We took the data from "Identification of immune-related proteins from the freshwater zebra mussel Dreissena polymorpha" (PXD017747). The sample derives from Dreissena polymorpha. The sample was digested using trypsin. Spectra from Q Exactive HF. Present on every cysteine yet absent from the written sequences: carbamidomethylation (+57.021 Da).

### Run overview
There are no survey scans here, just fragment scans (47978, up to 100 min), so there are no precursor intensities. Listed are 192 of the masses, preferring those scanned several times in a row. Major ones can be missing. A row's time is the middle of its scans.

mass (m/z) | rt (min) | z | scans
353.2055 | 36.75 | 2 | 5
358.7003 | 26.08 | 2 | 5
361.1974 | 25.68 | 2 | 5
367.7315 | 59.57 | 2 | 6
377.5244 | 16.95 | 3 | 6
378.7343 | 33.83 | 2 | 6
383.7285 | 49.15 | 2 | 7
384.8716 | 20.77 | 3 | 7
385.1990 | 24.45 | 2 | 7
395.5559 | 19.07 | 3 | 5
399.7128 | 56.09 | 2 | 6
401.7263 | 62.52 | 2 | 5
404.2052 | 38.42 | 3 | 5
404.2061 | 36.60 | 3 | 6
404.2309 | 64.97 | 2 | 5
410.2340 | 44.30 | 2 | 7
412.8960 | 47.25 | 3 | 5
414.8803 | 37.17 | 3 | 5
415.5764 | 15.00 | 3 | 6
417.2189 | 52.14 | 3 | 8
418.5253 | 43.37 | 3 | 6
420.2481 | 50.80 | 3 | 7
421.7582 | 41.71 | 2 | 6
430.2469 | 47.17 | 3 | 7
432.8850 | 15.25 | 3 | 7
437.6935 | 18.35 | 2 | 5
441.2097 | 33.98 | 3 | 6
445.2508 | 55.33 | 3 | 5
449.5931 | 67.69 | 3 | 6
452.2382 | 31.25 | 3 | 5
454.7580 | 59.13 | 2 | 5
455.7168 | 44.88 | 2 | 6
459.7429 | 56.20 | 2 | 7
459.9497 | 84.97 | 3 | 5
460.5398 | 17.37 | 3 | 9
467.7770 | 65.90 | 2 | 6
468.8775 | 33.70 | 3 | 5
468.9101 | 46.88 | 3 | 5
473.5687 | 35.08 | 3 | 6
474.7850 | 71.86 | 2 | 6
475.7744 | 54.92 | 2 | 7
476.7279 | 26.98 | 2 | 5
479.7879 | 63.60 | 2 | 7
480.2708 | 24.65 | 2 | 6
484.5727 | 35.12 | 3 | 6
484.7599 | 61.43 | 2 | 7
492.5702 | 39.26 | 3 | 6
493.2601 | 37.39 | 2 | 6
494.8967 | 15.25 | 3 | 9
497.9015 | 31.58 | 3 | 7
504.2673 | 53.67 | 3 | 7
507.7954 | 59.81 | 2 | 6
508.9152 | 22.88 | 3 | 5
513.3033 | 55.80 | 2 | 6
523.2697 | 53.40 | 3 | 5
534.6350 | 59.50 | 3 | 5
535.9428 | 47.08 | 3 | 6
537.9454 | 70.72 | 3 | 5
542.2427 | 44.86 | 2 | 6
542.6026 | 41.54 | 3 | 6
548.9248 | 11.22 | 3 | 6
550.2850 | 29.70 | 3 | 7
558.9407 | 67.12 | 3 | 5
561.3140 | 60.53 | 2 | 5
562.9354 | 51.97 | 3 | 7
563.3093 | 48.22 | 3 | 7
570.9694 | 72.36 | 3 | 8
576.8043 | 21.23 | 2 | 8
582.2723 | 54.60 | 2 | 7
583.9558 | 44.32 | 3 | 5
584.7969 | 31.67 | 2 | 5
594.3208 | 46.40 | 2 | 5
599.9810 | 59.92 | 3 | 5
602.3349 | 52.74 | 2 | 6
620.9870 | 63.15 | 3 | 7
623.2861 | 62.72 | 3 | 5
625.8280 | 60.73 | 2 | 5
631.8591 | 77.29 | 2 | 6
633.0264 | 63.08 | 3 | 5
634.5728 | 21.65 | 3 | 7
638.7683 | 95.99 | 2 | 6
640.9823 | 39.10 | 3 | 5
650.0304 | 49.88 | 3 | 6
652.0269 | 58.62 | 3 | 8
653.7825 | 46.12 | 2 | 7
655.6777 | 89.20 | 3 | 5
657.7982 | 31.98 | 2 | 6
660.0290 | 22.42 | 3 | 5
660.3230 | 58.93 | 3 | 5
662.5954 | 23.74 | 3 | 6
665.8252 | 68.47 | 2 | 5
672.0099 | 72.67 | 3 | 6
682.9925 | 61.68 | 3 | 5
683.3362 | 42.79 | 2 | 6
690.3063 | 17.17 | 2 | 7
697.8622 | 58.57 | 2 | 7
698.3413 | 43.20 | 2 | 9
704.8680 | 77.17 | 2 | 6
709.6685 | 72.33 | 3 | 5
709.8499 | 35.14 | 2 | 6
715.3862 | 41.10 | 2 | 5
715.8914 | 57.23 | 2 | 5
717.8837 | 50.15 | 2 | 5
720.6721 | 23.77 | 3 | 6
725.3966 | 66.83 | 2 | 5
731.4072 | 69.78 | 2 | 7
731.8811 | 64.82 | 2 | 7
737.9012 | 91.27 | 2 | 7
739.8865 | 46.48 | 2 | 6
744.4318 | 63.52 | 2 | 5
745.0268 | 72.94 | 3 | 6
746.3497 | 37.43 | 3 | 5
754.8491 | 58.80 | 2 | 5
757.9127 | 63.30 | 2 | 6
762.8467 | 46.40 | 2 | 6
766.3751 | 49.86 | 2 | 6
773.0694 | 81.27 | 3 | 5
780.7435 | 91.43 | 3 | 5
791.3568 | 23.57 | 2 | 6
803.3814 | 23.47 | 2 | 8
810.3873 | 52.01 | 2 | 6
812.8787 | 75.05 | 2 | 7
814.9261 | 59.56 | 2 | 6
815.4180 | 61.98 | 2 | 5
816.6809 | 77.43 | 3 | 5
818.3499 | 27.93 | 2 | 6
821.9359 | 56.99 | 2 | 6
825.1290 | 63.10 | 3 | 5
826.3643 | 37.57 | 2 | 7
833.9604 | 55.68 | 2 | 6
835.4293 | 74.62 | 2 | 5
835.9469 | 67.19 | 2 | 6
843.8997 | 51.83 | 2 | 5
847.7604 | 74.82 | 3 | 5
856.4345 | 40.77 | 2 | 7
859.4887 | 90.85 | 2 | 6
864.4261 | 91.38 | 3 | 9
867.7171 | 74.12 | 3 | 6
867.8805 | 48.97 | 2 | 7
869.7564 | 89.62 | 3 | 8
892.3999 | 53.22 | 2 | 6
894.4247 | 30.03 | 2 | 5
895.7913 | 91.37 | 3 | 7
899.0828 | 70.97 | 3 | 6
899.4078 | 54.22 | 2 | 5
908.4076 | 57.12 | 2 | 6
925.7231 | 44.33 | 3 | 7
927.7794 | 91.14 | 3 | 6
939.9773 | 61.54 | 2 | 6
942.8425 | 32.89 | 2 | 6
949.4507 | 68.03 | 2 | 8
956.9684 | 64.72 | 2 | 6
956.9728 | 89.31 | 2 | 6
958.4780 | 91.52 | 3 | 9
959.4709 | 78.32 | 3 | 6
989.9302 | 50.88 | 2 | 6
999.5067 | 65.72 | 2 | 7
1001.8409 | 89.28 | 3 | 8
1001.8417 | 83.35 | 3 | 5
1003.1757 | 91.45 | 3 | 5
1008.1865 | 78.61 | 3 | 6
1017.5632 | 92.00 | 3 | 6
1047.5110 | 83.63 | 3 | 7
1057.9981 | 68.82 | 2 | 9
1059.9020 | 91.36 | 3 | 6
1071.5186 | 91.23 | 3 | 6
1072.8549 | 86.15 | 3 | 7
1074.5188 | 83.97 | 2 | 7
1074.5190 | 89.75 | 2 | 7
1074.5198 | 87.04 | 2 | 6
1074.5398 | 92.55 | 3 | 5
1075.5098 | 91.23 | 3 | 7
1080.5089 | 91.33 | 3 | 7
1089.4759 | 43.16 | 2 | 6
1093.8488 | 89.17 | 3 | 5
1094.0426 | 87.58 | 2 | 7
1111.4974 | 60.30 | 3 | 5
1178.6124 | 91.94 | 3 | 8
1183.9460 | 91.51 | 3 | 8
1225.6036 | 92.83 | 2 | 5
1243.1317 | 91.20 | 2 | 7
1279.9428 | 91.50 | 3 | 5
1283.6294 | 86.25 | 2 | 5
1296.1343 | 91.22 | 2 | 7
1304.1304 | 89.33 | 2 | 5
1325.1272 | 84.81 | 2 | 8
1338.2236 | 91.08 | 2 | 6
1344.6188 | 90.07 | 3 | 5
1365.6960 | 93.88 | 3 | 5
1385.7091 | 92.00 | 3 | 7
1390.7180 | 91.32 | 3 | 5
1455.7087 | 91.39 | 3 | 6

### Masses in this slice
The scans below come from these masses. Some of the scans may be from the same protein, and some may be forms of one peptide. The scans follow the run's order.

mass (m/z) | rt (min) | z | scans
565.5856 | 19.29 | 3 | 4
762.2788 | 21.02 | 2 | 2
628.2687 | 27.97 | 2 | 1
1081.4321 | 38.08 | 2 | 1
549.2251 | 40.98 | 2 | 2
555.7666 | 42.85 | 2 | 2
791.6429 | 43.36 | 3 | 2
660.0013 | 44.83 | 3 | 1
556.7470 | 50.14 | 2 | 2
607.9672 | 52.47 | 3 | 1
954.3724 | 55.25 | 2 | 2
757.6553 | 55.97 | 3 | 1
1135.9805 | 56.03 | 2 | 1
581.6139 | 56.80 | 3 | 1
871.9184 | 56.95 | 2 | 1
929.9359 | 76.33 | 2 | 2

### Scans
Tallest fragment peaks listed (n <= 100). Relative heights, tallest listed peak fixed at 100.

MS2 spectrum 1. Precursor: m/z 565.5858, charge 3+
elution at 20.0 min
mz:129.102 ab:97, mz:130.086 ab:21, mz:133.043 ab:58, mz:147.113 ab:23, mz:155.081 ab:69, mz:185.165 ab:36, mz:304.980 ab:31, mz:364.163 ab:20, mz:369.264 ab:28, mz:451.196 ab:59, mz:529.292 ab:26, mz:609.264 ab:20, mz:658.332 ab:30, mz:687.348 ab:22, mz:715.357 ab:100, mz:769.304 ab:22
Best match: RVICEGPNCGTSGCK (near certain)
Annotation:
715.36 b6
129.10 y1-H2O
155.08 GP internal
451.20 y4
133.04 imm(C(cam))
658.33 b5
369.26 b3
529.29 b4
147.11 y1
769.30 y7
130.09 y1-NH3
609.26 y6
364.16 y3

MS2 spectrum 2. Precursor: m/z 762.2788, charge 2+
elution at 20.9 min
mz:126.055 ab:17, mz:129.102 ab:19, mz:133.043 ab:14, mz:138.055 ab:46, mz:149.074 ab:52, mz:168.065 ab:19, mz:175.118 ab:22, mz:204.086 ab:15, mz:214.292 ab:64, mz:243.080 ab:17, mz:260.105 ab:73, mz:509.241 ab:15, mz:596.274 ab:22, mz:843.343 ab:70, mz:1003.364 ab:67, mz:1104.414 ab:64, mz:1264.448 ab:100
Best match: MQCTCSCSGNYR (near certain)
Annotation:
1264.45 y10
260.11 b2
843.34 y7
1003.36 y8
1104.41 y9
175.12 y1
596.27 y5
243.08 b2-NH3
509.24 y4
133.04 imm(C(cam))

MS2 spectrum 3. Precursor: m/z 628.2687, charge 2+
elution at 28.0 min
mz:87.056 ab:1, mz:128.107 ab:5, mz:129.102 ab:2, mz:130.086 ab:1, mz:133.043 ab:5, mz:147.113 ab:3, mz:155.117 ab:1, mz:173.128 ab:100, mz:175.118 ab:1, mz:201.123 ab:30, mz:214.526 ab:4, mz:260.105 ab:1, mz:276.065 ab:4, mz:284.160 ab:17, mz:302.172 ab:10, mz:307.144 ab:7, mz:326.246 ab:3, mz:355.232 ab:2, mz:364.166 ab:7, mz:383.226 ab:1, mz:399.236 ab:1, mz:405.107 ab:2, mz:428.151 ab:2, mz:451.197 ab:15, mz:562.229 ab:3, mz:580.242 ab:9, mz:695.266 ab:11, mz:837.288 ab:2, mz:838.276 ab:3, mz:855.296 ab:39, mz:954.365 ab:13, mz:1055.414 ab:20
Best match: SITVCDESGCK (near certain)
Annotation:
173.13 a2
855.30 y7
201.12 b2
1055.41 y9
284.16 b3-H2O
451.20 y4
954.37 y8
695.27 y6
302.17 b3
580.24 y5
364.17 y3
307.14 y2
133.04 imm(C(cam))
276.07 CD internal
147.11 y1
562.23 y5-H2O
838.28 y7-NH3
837.29 y7-H2O
405.11 CDE internal
428.15 y7++
129.10 y1-H2O
383.23 b4-H2O
130.09 y1-NH3
260.11 VC internal

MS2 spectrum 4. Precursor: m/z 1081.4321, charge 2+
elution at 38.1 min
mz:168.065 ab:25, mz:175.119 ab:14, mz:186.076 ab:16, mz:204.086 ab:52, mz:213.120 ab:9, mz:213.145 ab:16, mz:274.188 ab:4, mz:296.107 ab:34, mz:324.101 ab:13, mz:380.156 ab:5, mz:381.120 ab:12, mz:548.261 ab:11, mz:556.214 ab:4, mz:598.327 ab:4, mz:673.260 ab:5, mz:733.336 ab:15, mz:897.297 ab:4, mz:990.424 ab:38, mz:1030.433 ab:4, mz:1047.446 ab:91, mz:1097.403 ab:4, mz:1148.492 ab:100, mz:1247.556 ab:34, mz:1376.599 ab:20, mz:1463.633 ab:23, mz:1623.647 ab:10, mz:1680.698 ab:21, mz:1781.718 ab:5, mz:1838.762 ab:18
Best match: CYGTGCSEVTGPCGQCNVR (near certain)
Annotation:
1148.49 y10
1047.45 y9
990.42 y8
1247.56 y11
296.11 a2
1463.63 y13
1680.70 y15
1376.60 y12
1838.76 y17
733.34 y6
175.12 y1
324.10 b2
381.12 b3
548.26 y4
1623.65 y14
1781.72 y16
1097.40 b10-H2O
274.19 y2
1030.43 y9-NH3
897.30 b8-H2O

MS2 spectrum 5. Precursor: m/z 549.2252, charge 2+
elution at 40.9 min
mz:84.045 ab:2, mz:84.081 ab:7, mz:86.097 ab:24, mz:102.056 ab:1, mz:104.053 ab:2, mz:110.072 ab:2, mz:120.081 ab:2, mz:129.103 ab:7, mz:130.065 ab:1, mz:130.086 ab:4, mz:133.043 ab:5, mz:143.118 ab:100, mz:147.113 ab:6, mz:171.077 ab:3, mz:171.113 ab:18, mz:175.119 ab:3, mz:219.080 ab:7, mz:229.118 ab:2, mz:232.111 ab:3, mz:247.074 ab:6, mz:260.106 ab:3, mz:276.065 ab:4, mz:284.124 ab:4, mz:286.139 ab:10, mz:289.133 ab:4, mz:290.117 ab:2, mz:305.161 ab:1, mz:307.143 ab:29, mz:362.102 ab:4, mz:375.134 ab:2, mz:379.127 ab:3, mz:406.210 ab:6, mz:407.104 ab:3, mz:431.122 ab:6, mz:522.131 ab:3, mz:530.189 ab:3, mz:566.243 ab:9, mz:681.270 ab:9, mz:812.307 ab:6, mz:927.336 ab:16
Best match: GIDMDCVCK (near certain)
Annotation:
143.12 a2
307.14 y2
86.10 imm(L/I)
171.11 b2
927.34 y7
286.14 b3
681.27 y5
566.24 y4
129.10 y1-H2O
219.08 DM-CO internal
84.08 imm(K-NH3)
247.07 DM internal
812.31 y6
406.21 y3
147.11 y1
133.04 imm(C(cam))
362.10 DMD internal
130.09 y1-NH3
289.13 y2-H2O
276.07 DC internal
260.11 CV internal
522.13 DMDC internal
407.10 MDC internal
232.11 CV-CO internal
290.12 y2-NH3
104.05 imm(M)
229.12 ID internal
375.13 DCV internal

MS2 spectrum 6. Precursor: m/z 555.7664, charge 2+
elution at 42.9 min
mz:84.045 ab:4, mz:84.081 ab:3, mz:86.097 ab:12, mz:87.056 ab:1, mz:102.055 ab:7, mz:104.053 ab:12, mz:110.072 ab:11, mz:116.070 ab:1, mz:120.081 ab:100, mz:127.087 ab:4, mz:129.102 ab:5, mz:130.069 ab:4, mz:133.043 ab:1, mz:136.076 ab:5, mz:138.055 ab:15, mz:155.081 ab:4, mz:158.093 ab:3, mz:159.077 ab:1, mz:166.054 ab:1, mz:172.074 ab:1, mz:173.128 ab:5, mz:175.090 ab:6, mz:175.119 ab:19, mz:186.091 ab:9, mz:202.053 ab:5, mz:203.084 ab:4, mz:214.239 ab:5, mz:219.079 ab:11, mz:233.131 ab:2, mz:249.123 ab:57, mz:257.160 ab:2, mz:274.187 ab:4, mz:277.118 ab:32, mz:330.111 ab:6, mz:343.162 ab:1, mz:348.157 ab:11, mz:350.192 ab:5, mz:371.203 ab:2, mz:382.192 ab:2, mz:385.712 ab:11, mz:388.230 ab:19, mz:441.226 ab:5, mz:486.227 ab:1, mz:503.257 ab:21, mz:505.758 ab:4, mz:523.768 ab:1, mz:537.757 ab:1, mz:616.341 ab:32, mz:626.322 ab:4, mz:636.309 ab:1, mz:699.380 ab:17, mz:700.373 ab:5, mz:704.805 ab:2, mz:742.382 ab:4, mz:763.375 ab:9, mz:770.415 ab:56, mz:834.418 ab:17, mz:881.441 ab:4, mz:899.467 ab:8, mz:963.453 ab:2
Best match: FEAM(ox)IDNVR (near certain)
Annotation:
120.08 imm(F)
249.12 a2
770.42 y7-CH4SO
277.12 b2
616.34 y5
503.26 y4
175.12 y1
388.23 y3
834.42 y7
699.38 y6-CH4SO
104.05 imm(M)
86.10 imm(L/I)
348.16 b3
219.08 AM(ox) internal
763.38 y6
102.06 imm(E)
350.19 y6-CH4SO++
84.05 imm(E-H2O)
274.19 y2
158.09 y1-NH3
963.45 y8
371.20 y3-NH3
382.19 y6++
257.16 y2-NH3
523.77 precursor-CH4SO++
87.06 imm(N)
486.23 y4-NH3
343.16 IDN internal

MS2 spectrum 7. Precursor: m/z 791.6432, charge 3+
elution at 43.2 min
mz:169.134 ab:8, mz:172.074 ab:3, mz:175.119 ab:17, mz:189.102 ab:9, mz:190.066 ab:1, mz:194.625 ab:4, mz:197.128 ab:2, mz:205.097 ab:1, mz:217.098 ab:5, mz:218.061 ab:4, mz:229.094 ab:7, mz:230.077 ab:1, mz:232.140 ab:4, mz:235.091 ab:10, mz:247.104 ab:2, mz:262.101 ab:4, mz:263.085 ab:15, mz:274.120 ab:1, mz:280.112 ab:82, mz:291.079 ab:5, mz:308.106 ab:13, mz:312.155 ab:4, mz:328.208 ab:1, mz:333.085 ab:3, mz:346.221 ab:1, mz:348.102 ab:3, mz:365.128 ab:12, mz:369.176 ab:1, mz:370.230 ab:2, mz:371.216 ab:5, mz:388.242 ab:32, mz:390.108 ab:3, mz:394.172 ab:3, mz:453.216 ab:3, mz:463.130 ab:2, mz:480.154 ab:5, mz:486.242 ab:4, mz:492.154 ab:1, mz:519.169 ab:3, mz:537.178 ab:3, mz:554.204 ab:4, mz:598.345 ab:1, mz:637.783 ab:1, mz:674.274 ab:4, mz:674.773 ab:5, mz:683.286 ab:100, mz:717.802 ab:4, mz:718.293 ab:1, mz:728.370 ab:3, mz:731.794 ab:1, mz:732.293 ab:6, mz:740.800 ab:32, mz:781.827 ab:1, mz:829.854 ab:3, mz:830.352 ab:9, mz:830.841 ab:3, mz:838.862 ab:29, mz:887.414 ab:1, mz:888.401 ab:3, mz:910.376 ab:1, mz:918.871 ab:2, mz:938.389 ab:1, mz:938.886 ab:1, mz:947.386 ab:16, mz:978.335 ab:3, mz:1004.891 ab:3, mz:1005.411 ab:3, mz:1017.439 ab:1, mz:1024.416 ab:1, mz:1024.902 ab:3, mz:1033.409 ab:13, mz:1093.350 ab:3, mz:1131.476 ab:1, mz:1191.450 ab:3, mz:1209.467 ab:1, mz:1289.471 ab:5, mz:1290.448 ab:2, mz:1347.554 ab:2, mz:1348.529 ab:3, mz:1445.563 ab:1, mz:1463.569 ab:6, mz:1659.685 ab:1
Best match: CFGDGCPVN(deam)GCNECEIDGRR (near certain)
Annotation:
683.29 y11++
280.11 a2
388.24 y3
740.80 y12++
838.86 y14++
175.12 y1
947.39 y16++
308.11 b2
1033.41 y18++
365.13 b3
830.35 y14-NH3++
169.13 PV-CO internal
1463.57 y12-NH3
732.29 y12-NH3++
480.15 b4
371.22 y3-NH3
674.77 y11-NH3++
218.06 GC internal
312.16 PVN(deam) internal
194.63 y3++
674.27 y11-H2O++
486.24 y4-NH3
537.18 b5
390.11 GDGC internal
1348.53 y11-NH3
888.40 y7-NH3
453.22 y7++
1004.89 y17++
519.17 b5-H2O
728.37 y6-NH3
829.85 y14-H2O++
1024.90 y18-NH3++
333.09 DGC internal
370.23 y3-H2O
197.13 PV internal
1347.55 y11-H2O
918.87 y15++
598.35 y5-H2O
190.07 GC-CO internal
938.89 y16-H2O++ isotope
1017.44 y8-NH3
887.41 y7-H2O
781.83 y13-NH3++
230.08 GDG internal
1131.48 y9-NH3
1659.69 y14-NH3
731.79 y12-H2O++
938.39 y16-H2O++
369.18 PVN(deam)G internal
205.10 FG internal

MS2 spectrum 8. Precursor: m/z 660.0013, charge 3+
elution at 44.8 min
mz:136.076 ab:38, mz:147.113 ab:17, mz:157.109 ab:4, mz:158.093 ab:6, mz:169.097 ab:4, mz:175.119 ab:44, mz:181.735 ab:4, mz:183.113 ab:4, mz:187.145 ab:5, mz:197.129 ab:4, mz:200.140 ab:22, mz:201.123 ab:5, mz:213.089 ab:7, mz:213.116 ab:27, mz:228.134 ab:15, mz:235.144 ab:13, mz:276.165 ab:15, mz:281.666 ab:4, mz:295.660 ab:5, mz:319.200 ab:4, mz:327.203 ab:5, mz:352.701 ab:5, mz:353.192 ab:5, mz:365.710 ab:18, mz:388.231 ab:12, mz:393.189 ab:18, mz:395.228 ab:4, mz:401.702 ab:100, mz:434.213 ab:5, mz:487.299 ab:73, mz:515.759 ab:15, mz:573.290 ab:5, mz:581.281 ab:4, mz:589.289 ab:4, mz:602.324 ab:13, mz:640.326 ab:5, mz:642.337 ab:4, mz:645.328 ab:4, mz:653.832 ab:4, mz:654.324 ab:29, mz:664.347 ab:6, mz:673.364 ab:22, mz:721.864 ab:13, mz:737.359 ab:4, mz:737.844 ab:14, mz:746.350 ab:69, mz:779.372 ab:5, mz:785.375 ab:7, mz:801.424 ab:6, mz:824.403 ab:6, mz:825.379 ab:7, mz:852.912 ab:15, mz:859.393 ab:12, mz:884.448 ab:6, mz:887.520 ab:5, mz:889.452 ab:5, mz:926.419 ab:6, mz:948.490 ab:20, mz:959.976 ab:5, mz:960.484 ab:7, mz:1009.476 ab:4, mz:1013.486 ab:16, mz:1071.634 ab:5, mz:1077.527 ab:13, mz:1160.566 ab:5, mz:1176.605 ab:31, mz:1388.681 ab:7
Best match: RYNRPDVEFQADVGGVR (near certain)
Annotation:
401.70 b6++
487.30 y5
746.35 b12++
175.12 y1
136.08 imm(Y)
1176.61 y11
654.32 precursor-NH3+++
673.36 y7
948.49 y9
393.19 b6-NH3++
1013.49 b8-NH3
515.76 b8++
852.91 b15++
737.84 b12-NH3++
602.32 y6
1077.53 y10
388.23 y4
785.38 b6-NH3
1388.68 y13
801.42 y8
158.09 y1-NH3
884.45 b7-NH3
824.40 b14++
295.66 b4++
573.29 b4-NH3
434.21 b3
1160.57 b9-NH3
589.29 b9++
737.36 b12-H2O++
157.11 y1-H2O

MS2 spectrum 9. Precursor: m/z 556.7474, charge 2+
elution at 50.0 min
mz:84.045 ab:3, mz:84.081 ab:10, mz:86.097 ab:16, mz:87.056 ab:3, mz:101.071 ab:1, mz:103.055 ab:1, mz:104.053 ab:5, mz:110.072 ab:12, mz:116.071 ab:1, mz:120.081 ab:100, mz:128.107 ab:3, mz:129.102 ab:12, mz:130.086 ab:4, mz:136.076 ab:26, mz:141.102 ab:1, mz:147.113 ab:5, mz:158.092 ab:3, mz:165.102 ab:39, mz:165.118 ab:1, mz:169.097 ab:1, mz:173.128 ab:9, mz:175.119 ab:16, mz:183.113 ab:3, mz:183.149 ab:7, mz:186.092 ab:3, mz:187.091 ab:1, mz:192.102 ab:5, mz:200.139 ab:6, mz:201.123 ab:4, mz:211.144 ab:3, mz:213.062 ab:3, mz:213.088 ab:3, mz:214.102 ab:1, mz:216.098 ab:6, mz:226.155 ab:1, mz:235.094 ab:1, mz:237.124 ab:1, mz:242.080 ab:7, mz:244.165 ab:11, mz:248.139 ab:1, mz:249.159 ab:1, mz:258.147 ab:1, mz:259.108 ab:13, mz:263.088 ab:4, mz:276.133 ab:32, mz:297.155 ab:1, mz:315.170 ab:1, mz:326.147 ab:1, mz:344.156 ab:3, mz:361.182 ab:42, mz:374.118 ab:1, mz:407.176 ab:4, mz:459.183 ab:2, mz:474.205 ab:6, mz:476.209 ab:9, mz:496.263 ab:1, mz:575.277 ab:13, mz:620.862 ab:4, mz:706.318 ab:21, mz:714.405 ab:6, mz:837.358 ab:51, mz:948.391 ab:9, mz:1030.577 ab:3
Best match: FQMMVDGER (near certain)
Annotation:
120.08 imm(F)
837.36 y7
361.18 y3
276.13 b2
706.32 y6
175.12 y1
259.11 b2-NH3
575.28 y5
476.21 y4
948.39 y8-NH3
474.21 y8-H2O++
104.05 imm(M)
263.09 MM internal
407.18 b3
84.05 imm(E-H2O)
158.09 y1-NH3
344.16 y3-NH3
459.18 y4-NH3
235.09 MM-CO internal
101.07 imm(Q)
248.14 a2

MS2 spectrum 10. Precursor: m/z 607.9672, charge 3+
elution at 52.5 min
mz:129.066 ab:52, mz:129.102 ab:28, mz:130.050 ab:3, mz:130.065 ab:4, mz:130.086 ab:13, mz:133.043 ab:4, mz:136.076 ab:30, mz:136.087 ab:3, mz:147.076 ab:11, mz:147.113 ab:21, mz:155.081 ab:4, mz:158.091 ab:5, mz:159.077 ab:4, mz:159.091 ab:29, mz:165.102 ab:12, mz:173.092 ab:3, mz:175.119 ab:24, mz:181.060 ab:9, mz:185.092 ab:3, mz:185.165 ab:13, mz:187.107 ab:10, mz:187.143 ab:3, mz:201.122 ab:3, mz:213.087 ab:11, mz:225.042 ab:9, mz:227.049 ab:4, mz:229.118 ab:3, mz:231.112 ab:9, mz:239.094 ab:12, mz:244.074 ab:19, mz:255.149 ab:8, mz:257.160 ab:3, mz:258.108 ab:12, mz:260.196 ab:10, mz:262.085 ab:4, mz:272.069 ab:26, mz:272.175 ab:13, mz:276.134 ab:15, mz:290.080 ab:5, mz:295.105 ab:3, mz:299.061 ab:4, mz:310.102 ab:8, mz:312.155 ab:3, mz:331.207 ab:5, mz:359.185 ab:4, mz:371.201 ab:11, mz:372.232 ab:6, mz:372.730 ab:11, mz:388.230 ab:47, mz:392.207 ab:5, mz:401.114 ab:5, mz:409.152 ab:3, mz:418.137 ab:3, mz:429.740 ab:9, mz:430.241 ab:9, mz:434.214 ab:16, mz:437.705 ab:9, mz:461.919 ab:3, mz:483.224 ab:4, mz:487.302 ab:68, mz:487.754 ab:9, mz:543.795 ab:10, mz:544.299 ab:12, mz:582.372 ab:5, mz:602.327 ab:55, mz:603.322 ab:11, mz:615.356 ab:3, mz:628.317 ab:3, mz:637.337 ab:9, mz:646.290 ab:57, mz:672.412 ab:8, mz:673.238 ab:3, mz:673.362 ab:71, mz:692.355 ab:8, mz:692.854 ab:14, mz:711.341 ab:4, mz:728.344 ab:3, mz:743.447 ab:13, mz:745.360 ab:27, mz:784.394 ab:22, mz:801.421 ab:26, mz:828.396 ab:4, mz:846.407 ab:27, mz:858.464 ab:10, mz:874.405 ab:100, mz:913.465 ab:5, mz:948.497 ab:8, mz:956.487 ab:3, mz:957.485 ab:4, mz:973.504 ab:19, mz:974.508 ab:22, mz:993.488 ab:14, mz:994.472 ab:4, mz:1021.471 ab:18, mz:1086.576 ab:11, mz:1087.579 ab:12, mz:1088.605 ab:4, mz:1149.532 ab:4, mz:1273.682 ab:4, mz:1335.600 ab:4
Against scan 8, this peptide measures about 156.10 Da lighter. Recurring here: that scan's y1, y4, y5, y6, y7, y8 and y9. Shifted by that mass, divided by the ion's charge: scan 8's b8++ to 437.71 (b7++ here).
Best match: YNRPDVEFQADVGGVR (near certain)
Annotation:
874.41 b7
673.36 y7
487.30 y5
646.29 b5
602.33 y6
388.23 y4
136.08 imm(Y)
745.36 b6
846.41 a7
801.42 y8
175.12 y1
784.39 y8-NH3
1021.47 b8
434.21 b3
276.13 FQ internal
213.09 PD internal
371.20 y4-NH3
437.71 b7++
948.50 y9
392.21 y8-H2O++
331.21 y3
158.09 y1-NH3
1335.60 b11
1149.53 b9
185.09 PD-CO internal
257.16 y2-NH3
728.34 b6-NH3
229.12 VE internal
201.12 VE-CO internal
312.16 PDV internal

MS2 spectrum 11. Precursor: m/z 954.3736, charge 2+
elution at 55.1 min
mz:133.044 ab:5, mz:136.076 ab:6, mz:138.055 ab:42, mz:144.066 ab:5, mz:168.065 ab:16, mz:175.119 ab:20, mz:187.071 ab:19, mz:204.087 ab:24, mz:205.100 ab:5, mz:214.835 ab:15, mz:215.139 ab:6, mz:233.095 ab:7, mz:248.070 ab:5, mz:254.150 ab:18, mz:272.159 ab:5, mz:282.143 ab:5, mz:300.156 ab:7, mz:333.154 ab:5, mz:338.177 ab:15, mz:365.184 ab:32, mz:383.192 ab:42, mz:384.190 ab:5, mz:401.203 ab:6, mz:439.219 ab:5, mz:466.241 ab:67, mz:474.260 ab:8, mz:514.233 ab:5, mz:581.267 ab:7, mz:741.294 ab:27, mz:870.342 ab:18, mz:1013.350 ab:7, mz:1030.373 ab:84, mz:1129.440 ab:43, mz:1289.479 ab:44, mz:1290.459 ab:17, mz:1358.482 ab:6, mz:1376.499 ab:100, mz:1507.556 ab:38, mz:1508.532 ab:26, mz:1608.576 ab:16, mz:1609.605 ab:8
Best match: EGLTMSCVCECDGAYR (near certain)
Annotation:
1376.50 y11
1030.37 y8
466.24 y4
1289.48 y10
1129.44 y9
383.19 b4-H2O
1507.56 y12
741.29 y6
175.12 y1
187.07 b2
870.34 y7
1608.58 y13
1013.35 y8-NH3
300.16 b3
581.27 y5
233.10 TM internal
401.20 b4
215.14 LT internal
136.08 imm(Y)
1358.48 y11-H2O
282.14 b3-H2O
248.07 SC internal
272.16 a3
133.04 imm(C(cam))
514.23 b5-H2O
205.10 TM-CO internal

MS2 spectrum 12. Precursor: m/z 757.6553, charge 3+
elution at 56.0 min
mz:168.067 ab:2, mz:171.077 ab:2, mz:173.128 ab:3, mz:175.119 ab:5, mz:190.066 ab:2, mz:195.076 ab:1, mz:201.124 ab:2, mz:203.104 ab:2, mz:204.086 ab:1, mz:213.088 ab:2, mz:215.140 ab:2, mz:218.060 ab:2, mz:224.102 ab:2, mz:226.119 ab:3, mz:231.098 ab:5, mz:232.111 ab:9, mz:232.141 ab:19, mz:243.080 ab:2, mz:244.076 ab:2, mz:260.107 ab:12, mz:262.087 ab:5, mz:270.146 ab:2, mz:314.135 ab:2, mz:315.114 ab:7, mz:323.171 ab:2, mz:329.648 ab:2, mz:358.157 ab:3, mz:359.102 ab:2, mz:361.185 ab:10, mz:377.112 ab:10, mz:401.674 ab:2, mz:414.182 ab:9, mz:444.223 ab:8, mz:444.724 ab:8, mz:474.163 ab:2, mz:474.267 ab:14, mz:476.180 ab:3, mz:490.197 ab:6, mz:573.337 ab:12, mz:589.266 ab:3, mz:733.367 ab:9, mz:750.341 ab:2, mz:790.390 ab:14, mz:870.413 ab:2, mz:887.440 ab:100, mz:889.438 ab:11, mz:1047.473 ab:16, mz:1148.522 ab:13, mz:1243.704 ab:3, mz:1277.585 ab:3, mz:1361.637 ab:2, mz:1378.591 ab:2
Best match: VCTDLSGCTETCPGCVIEGR (near certain)
Annotation:
887.44 y8
232.14 y2
1047.47 y9
474.27 y4
790.39 y7
1148.52 y10
573.34 y5
260.11 b2
361.19 y3
377.11 CTD internal
414.18 PGCV internal
232.11 a2
733.37 y6
444.22 y8++
444.72 y8++ isotope
315.11 CPG internal
490.20 CTDL internal
231.10 TE internal
262.09 CT internal
175.12 y1
476.18 b4
589.27 b5
173.13 LS-CO internal
218.06 GC internal
213.09 TE-H2O internal
244.08 CT-H2O internal
870.41 y8-NH3
201.12 LS internal
203.10 TE-CO internal
359.10 CTD-H2O internal
190.07 GC-CO internal

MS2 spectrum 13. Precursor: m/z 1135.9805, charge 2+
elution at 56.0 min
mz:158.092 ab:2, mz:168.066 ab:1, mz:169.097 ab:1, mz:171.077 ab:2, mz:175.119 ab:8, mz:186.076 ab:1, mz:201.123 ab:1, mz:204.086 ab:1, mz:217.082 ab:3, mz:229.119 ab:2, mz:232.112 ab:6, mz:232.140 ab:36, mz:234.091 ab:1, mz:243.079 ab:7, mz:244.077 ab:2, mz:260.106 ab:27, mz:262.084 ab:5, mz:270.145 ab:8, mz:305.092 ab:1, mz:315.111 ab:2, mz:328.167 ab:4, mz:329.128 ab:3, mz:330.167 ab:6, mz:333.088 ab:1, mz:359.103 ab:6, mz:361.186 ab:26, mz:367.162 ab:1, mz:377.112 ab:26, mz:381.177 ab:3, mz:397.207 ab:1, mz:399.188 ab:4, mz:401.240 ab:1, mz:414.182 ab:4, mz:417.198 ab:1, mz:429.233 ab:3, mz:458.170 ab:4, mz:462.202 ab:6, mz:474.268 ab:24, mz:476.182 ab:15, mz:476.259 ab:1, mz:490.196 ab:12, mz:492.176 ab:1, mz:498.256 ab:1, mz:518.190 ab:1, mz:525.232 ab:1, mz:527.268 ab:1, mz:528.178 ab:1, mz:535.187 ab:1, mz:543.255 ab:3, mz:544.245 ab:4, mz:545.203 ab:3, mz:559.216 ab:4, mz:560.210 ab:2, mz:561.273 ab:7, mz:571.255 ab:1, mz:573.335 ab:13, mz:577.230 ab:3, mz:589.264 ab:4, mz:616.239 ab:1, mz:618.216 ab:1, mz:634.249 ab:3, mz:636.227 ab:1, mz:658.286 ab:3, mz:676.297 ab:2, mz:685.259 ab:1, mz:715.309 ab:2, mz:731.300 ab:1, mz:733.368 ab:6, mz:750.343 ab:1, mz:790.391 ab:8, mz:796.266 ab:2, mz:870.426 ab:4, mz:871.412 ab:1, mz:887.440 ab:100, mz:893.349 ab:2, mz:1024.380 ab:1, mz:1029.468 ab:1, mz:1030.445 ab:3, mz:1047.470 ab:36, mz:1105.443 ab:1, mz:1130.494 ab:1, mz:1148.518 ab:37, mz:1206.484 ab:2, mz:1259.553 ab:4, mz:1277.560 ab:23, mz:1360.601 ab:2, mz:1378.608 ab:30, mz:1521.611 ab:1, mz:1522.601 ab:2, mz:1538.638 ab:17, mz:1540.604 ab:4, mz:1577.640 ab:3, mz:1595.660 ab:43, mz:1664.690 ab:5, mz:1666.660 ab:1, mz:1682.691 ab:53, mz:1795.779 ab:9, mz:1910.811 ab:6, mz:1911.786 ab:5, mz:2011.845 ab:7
Same neutral mass as scan 12, at another charge and at about the same time. Recurring here: scan 12's y3, y4, y5, y6, y7, y8, y9 and y10.
Best match: VCTDLSGCTETCPGCVIEGR (near certain)
Annotation:
887.44 y8
1682.69 y15
1595.66 y14
1148.52 y10
1047.47 y9
232.14 y2
1378.61 y12
260.11 b2
377.11 CTD internal
361.19 y3
474.27 y4
1277.56 y11
1538.64 y13
476.18 b4
573.34 y5
490.20 CTDL internal
1795.78 y16
175.12 y1
790.39 y7
2011.85 y18
561.27 a5
330.17 TDL internal
359.10 CTD-H2O internal
232.11 a2
733.37 y6
262.08 CT internal
1664.69 y15-H2O
458.17 b4-H2O
589.26 b5
414.18 PGCV internal
1259.55 y11-H2O
658.29 b6-H2O
1030.45 y9-NH3
1577.64 y14-H2O
217.08 TD internal
244.08 CT-H2O internal
715.31 b7-H2O
893.35 b8
676.30 b6
1360.60 y12-H2O
158.09 y1-NH3
229.12 DL internal
1206.48 b11-H2O
315.11 CPG internal
527.27 PGCVI internal
492.18 CTET internal
417.20 TDLS internal
234.09 CT-CO internal
1521.61 y13-NH3
1029.47 y9-H2O
305.09 SGC internal
201.12 LS internal
571.26 b5-H2O

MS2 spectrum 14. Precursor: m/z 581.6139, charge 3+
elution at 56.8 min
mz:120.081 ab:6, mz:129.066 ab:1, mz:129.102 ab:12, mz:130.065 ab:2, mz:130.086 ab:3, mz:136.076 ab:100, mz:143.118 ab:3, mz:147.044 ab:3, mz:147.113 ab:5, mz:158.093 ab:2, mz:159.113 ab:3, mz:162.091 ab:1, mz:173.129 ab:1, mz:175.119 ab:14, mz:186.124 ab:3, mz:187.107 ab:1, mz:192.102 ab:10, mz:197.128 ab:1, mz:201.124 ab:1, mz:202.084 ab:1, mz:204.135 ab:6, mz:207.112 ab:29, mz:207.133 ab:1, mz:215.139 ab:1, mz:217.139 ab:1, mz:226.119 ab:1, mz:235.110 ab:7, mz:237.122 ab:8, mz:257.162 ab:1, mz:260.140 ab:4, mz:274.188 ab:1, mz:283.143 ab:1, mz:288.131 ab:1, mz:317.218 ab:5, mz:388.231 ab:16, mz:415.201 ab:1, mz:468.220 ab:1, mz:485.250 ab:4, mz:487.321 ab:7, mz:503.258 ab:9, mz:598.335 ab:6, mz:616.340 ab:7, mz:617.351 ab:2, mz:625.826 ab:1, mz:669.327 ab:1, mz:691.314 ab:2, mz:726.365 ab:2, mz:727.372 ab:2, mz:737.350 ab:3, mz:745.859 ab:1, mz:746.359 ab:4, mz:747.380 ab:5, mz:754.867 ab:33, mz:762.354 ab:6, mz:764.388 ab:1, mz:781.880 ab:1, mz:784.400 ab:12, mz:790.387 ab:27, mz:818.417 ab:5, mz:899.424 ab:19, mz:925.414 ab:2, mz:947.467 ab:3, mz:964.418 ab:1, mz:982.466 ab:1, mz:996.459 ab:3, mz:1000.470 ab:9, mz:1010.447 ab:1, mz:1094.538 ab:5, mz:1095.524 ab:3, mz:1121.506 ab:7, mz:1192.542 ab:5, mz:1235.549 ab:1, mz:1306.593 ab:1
Compared with scan 6, this peptide measures about 632.30 Da heavier. Recurring here: scan 6's y1, y2, y3, y4 and y5.
Best match: YAGNSRFEAMIDNVR (near certain)
Annotation:
136.08 imm(Y)
754.87 y13++
207.11 a2
790.39 y14++
388.23 y3
175.12 y1
503.26 y4
616.34 y5
235.11 b2
120.08 imm(F)
598.34 y5-H2O
1094.54 y9
747.38 y6
818.42 y7
746.36 y13-NH3++
485.25 y4-H2O
947.47 y8
996.46 b9
925.41 b8
726.37 y12++
158.09 y1-NH3
669.33 y11++
129.07 AG internal
745.86 y13-H2O++
781.88 y14-NH3++
625.83 y10++
257.16 y2-NH3
274.19 y2
202.08 NS internal

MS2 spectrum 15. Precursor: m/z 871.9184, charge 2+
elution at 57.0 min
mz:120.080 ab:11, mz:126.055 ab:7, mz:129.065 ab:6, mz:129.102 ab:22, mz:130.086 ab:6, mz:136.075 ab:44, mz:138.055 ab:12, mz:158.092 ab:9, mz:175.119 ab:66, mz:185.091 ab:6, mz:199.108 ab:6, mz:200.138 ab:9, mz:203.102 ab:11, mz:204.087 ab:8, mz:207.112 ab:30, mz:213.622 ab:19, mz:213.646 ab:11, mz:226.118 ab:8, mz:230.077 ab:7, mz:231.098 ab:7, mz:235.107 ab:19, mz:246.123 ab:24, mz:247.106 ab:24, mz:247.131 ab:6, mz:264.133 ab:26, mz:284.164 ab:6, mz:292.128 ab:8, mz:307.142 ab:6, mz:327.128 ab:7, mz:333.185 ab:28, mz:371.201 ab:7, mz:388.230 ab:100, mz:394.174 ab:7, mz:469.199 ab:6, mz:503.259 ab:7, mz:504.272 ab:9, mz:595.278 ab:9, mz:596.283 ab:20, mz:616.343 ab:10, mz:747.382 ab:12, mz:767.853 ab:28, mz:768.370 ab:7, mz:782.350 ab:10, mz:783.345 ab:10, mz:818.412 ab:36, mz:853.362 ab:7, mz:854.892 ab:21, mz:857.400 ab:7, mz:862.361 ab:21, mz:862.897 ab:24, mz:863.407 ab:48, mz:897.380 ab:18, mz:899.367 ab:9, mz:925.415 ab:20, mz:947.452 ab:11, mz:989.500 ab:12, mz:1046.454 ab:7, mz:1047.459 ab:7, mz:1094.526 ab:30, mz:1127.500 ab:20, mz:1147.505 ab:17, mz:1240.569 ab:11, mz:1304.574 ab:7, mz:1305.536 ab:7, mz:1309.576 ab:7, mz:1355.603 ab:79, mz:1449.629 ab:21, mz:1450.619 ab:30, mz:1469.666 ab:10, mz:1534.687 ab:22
Same neutral mass as scan 14, at another charge and at about the same time. Shared peaks include scan 14's y1, y3, y4, y5, y6, y7, y8 and y9.
Best match: YAGNSRFEAMIDNVR (near certain)
Annotation:
388.23 y3
1355.60 b12
175.12 y1
863.41 precursor-NH3++
136.08 imm(Y)
818.41 y7
1094.53 y9
207.11 a2
264.13 a3
862.90 precursor-H2O++
925.42 b8
1127.50 b10
235.11 b2
747.38 y6
120.08 imm(F)
947.45 y8
1240.57 b11
616.34 y5
1469.67 b13
158.09 y1-NH3
292.13 b3
503.26 y4
230.08 DN internal
371.20 y3-NH3
129.07 AG internal

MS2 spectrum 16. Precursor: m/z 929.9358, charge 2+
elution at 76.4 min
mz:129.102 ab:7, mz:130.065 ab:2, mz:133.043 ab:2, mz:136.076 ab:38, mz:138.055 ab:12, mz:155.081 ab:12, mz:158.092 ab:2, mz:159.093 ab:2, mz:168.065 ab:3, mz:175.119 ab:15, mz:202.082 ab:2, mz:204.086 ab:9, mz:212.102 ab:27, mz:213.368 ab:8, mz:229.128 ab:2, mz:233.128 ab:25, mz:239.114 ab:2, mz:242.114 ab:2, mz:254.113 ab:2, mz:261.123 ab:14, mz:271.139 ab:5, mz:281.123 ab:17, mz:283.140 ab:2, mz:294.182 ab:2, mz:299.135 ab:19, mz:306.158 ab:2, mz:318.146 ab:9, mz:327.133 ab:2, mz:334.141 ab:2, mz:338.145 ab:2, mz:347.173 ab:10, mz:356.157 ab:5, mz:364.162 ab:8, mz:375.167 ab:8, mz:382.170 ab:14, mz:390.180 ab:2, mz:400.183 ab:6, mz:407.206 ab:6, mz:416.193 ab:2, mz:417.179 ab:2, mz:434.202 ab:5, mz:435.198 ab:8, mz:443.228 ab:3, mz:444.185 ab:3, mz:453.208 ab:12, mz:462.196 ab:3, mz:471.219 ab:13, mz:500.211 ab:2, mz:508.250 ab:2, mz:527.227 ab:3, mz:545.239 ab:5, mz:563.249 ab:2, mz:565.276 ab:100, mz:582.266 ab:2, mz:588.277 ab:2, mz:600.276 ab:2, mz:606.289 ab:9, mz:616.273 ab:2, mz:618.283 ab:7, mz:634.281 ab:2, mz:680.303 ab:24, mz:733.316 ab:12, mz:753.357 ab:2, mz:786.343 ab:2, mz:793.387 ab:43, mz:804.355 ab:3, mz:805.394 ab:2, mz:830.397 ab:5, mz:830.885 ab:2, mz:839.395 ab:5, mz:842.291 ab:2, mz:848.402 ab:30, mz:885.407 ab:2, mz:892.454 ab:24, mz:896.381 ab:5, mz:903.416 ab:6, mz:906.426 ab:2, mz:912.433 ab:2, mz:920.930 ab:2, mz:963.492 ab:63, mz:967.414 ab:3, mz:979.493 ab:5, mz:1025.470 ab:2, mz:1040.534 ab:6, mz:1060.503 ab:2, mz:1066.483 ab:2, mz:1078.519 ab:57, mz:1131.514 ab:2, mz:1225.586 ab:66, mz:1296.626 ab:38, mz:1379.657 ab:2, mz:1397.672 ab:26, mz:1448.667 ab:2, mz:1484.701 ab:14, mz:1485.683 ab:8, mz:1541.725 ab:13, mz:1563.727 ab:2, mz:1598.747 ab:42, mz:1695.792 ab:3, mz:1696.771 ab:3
Best match: YPGGSTAFDAVIDGTTMR (near certain)
Annotation:
565.28 y5
1225.59 y11
963.49 y9
1078.52 y10
793.39 y7
1598.75 y16
136.08 imm(Y)
1296.63 y12
848.40 y17++
212.10 PGG internal
1397.67 y13
233.13 a2
680.30 y6
892.45 y8
299.14 PGGS internal
175.12 y1
1484.70 y14
261.12 b2
471.22 PGGSTA internal
1541.73 y15
155.08 PG internal
347.17 a4
606.29 a7
318.15 b3
375.17 b4
400.18 PGGST internal
407.21 y3
896.38 b9
839.40 y17-H2O++
434.20 a5
545.24 b6-H2O
444.19 b5-H2O
1695.79 y17
967.41 b10
462.20 b5
1066.48 b11
306.16 y2
508.25 y4
616.27 b7-H2O
334.14 AFD internal
158.09 y1-NH3
1379.66 y13-H2O
634.28 b7
920.93 precursor-H2O++
563.25 b6
390.18 y3-NH3
202.08 GGS internal
1060.50 y10-H2O

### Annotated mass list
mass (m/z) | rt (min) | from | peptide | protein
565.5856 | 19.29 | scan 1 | RVICEGPNCGTSGCK | Uncharacterized protein (A0A9D4RH80)
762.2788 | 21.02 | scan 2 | MQCTCSCSGNYR | Uncharacterized protein (A0A9D4RH80)
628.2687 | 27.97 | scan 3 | SITVCDESGCK | Uncharacterized protein (A0A9D4RH80)
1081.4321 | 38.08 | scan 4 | CYGTGCSEVTGPCGQCNVR | Uncharacterized protein (A0A9D4RH80)
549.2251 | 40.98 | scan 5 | GIDMDCVCK | Uncharacterized protein (A0A9D4RH80)
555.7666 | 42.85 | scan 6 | FEAM(ox)IDNVR | Uncharacterized protein (A0A9D4RH80)
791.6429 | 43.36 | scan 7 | CFGDGCPVN(deam)GCNECEIDGRR | Uncharacterized protein (A0A9D4RH80)
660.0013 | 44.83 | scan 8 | RYNRPDVEFQADVGGVR | Uncharacterized protein (A0A9D4RH80)
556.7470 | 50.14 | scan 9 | FQMMVDGER | Uncharacterized protein (A0A9D4RH80)
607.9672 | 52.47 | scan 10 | YNRPDVEFQADVGGVR | Uncharacterized protein (A0A9D4RH80)
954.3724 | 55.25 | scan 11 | EGLTMSCVCECDGAYR | Uncharacterized protein (A0A9D4RH80)
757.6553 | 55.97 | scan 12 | VCTDLSGCTETCPGCVIEGR | Uncharacterized protein (A0A9D4RH80)
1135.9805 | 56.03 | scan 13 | VCTDLSGCTETCPGCVIEGR | Uncharacterized protein (A0A9D4RH80)
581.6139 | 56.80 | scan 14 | YAGNSRFEAMIDNVR | Uncharacterized protein (A0A9D4RH80)
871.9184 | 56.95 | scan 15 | YAGNSRFEAMIDNVR | Uncharacterized protein (A0A9D4RH80)
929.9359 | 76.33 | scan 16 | YPGGSTAFDAVIDGTTMR | Uncharacterized protein (A0A9D4RH80)

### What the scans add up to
- Scans 1, 2, 3, 4, 5, 6, 7, 8, 9, 10, 11, 12, 13, 14, 15 and 16: 14 peptides of Uncharacterized protein (DPMN_031324, A0A9D4RH80). These scans cover residues 1748-1765, 1909-1925, 1944-1963, 2003-2049, 2059-2077, 2114-2124, 2152-2160, 2171-2185, 2261-2276 and 2419-2427 of its 3067 residues.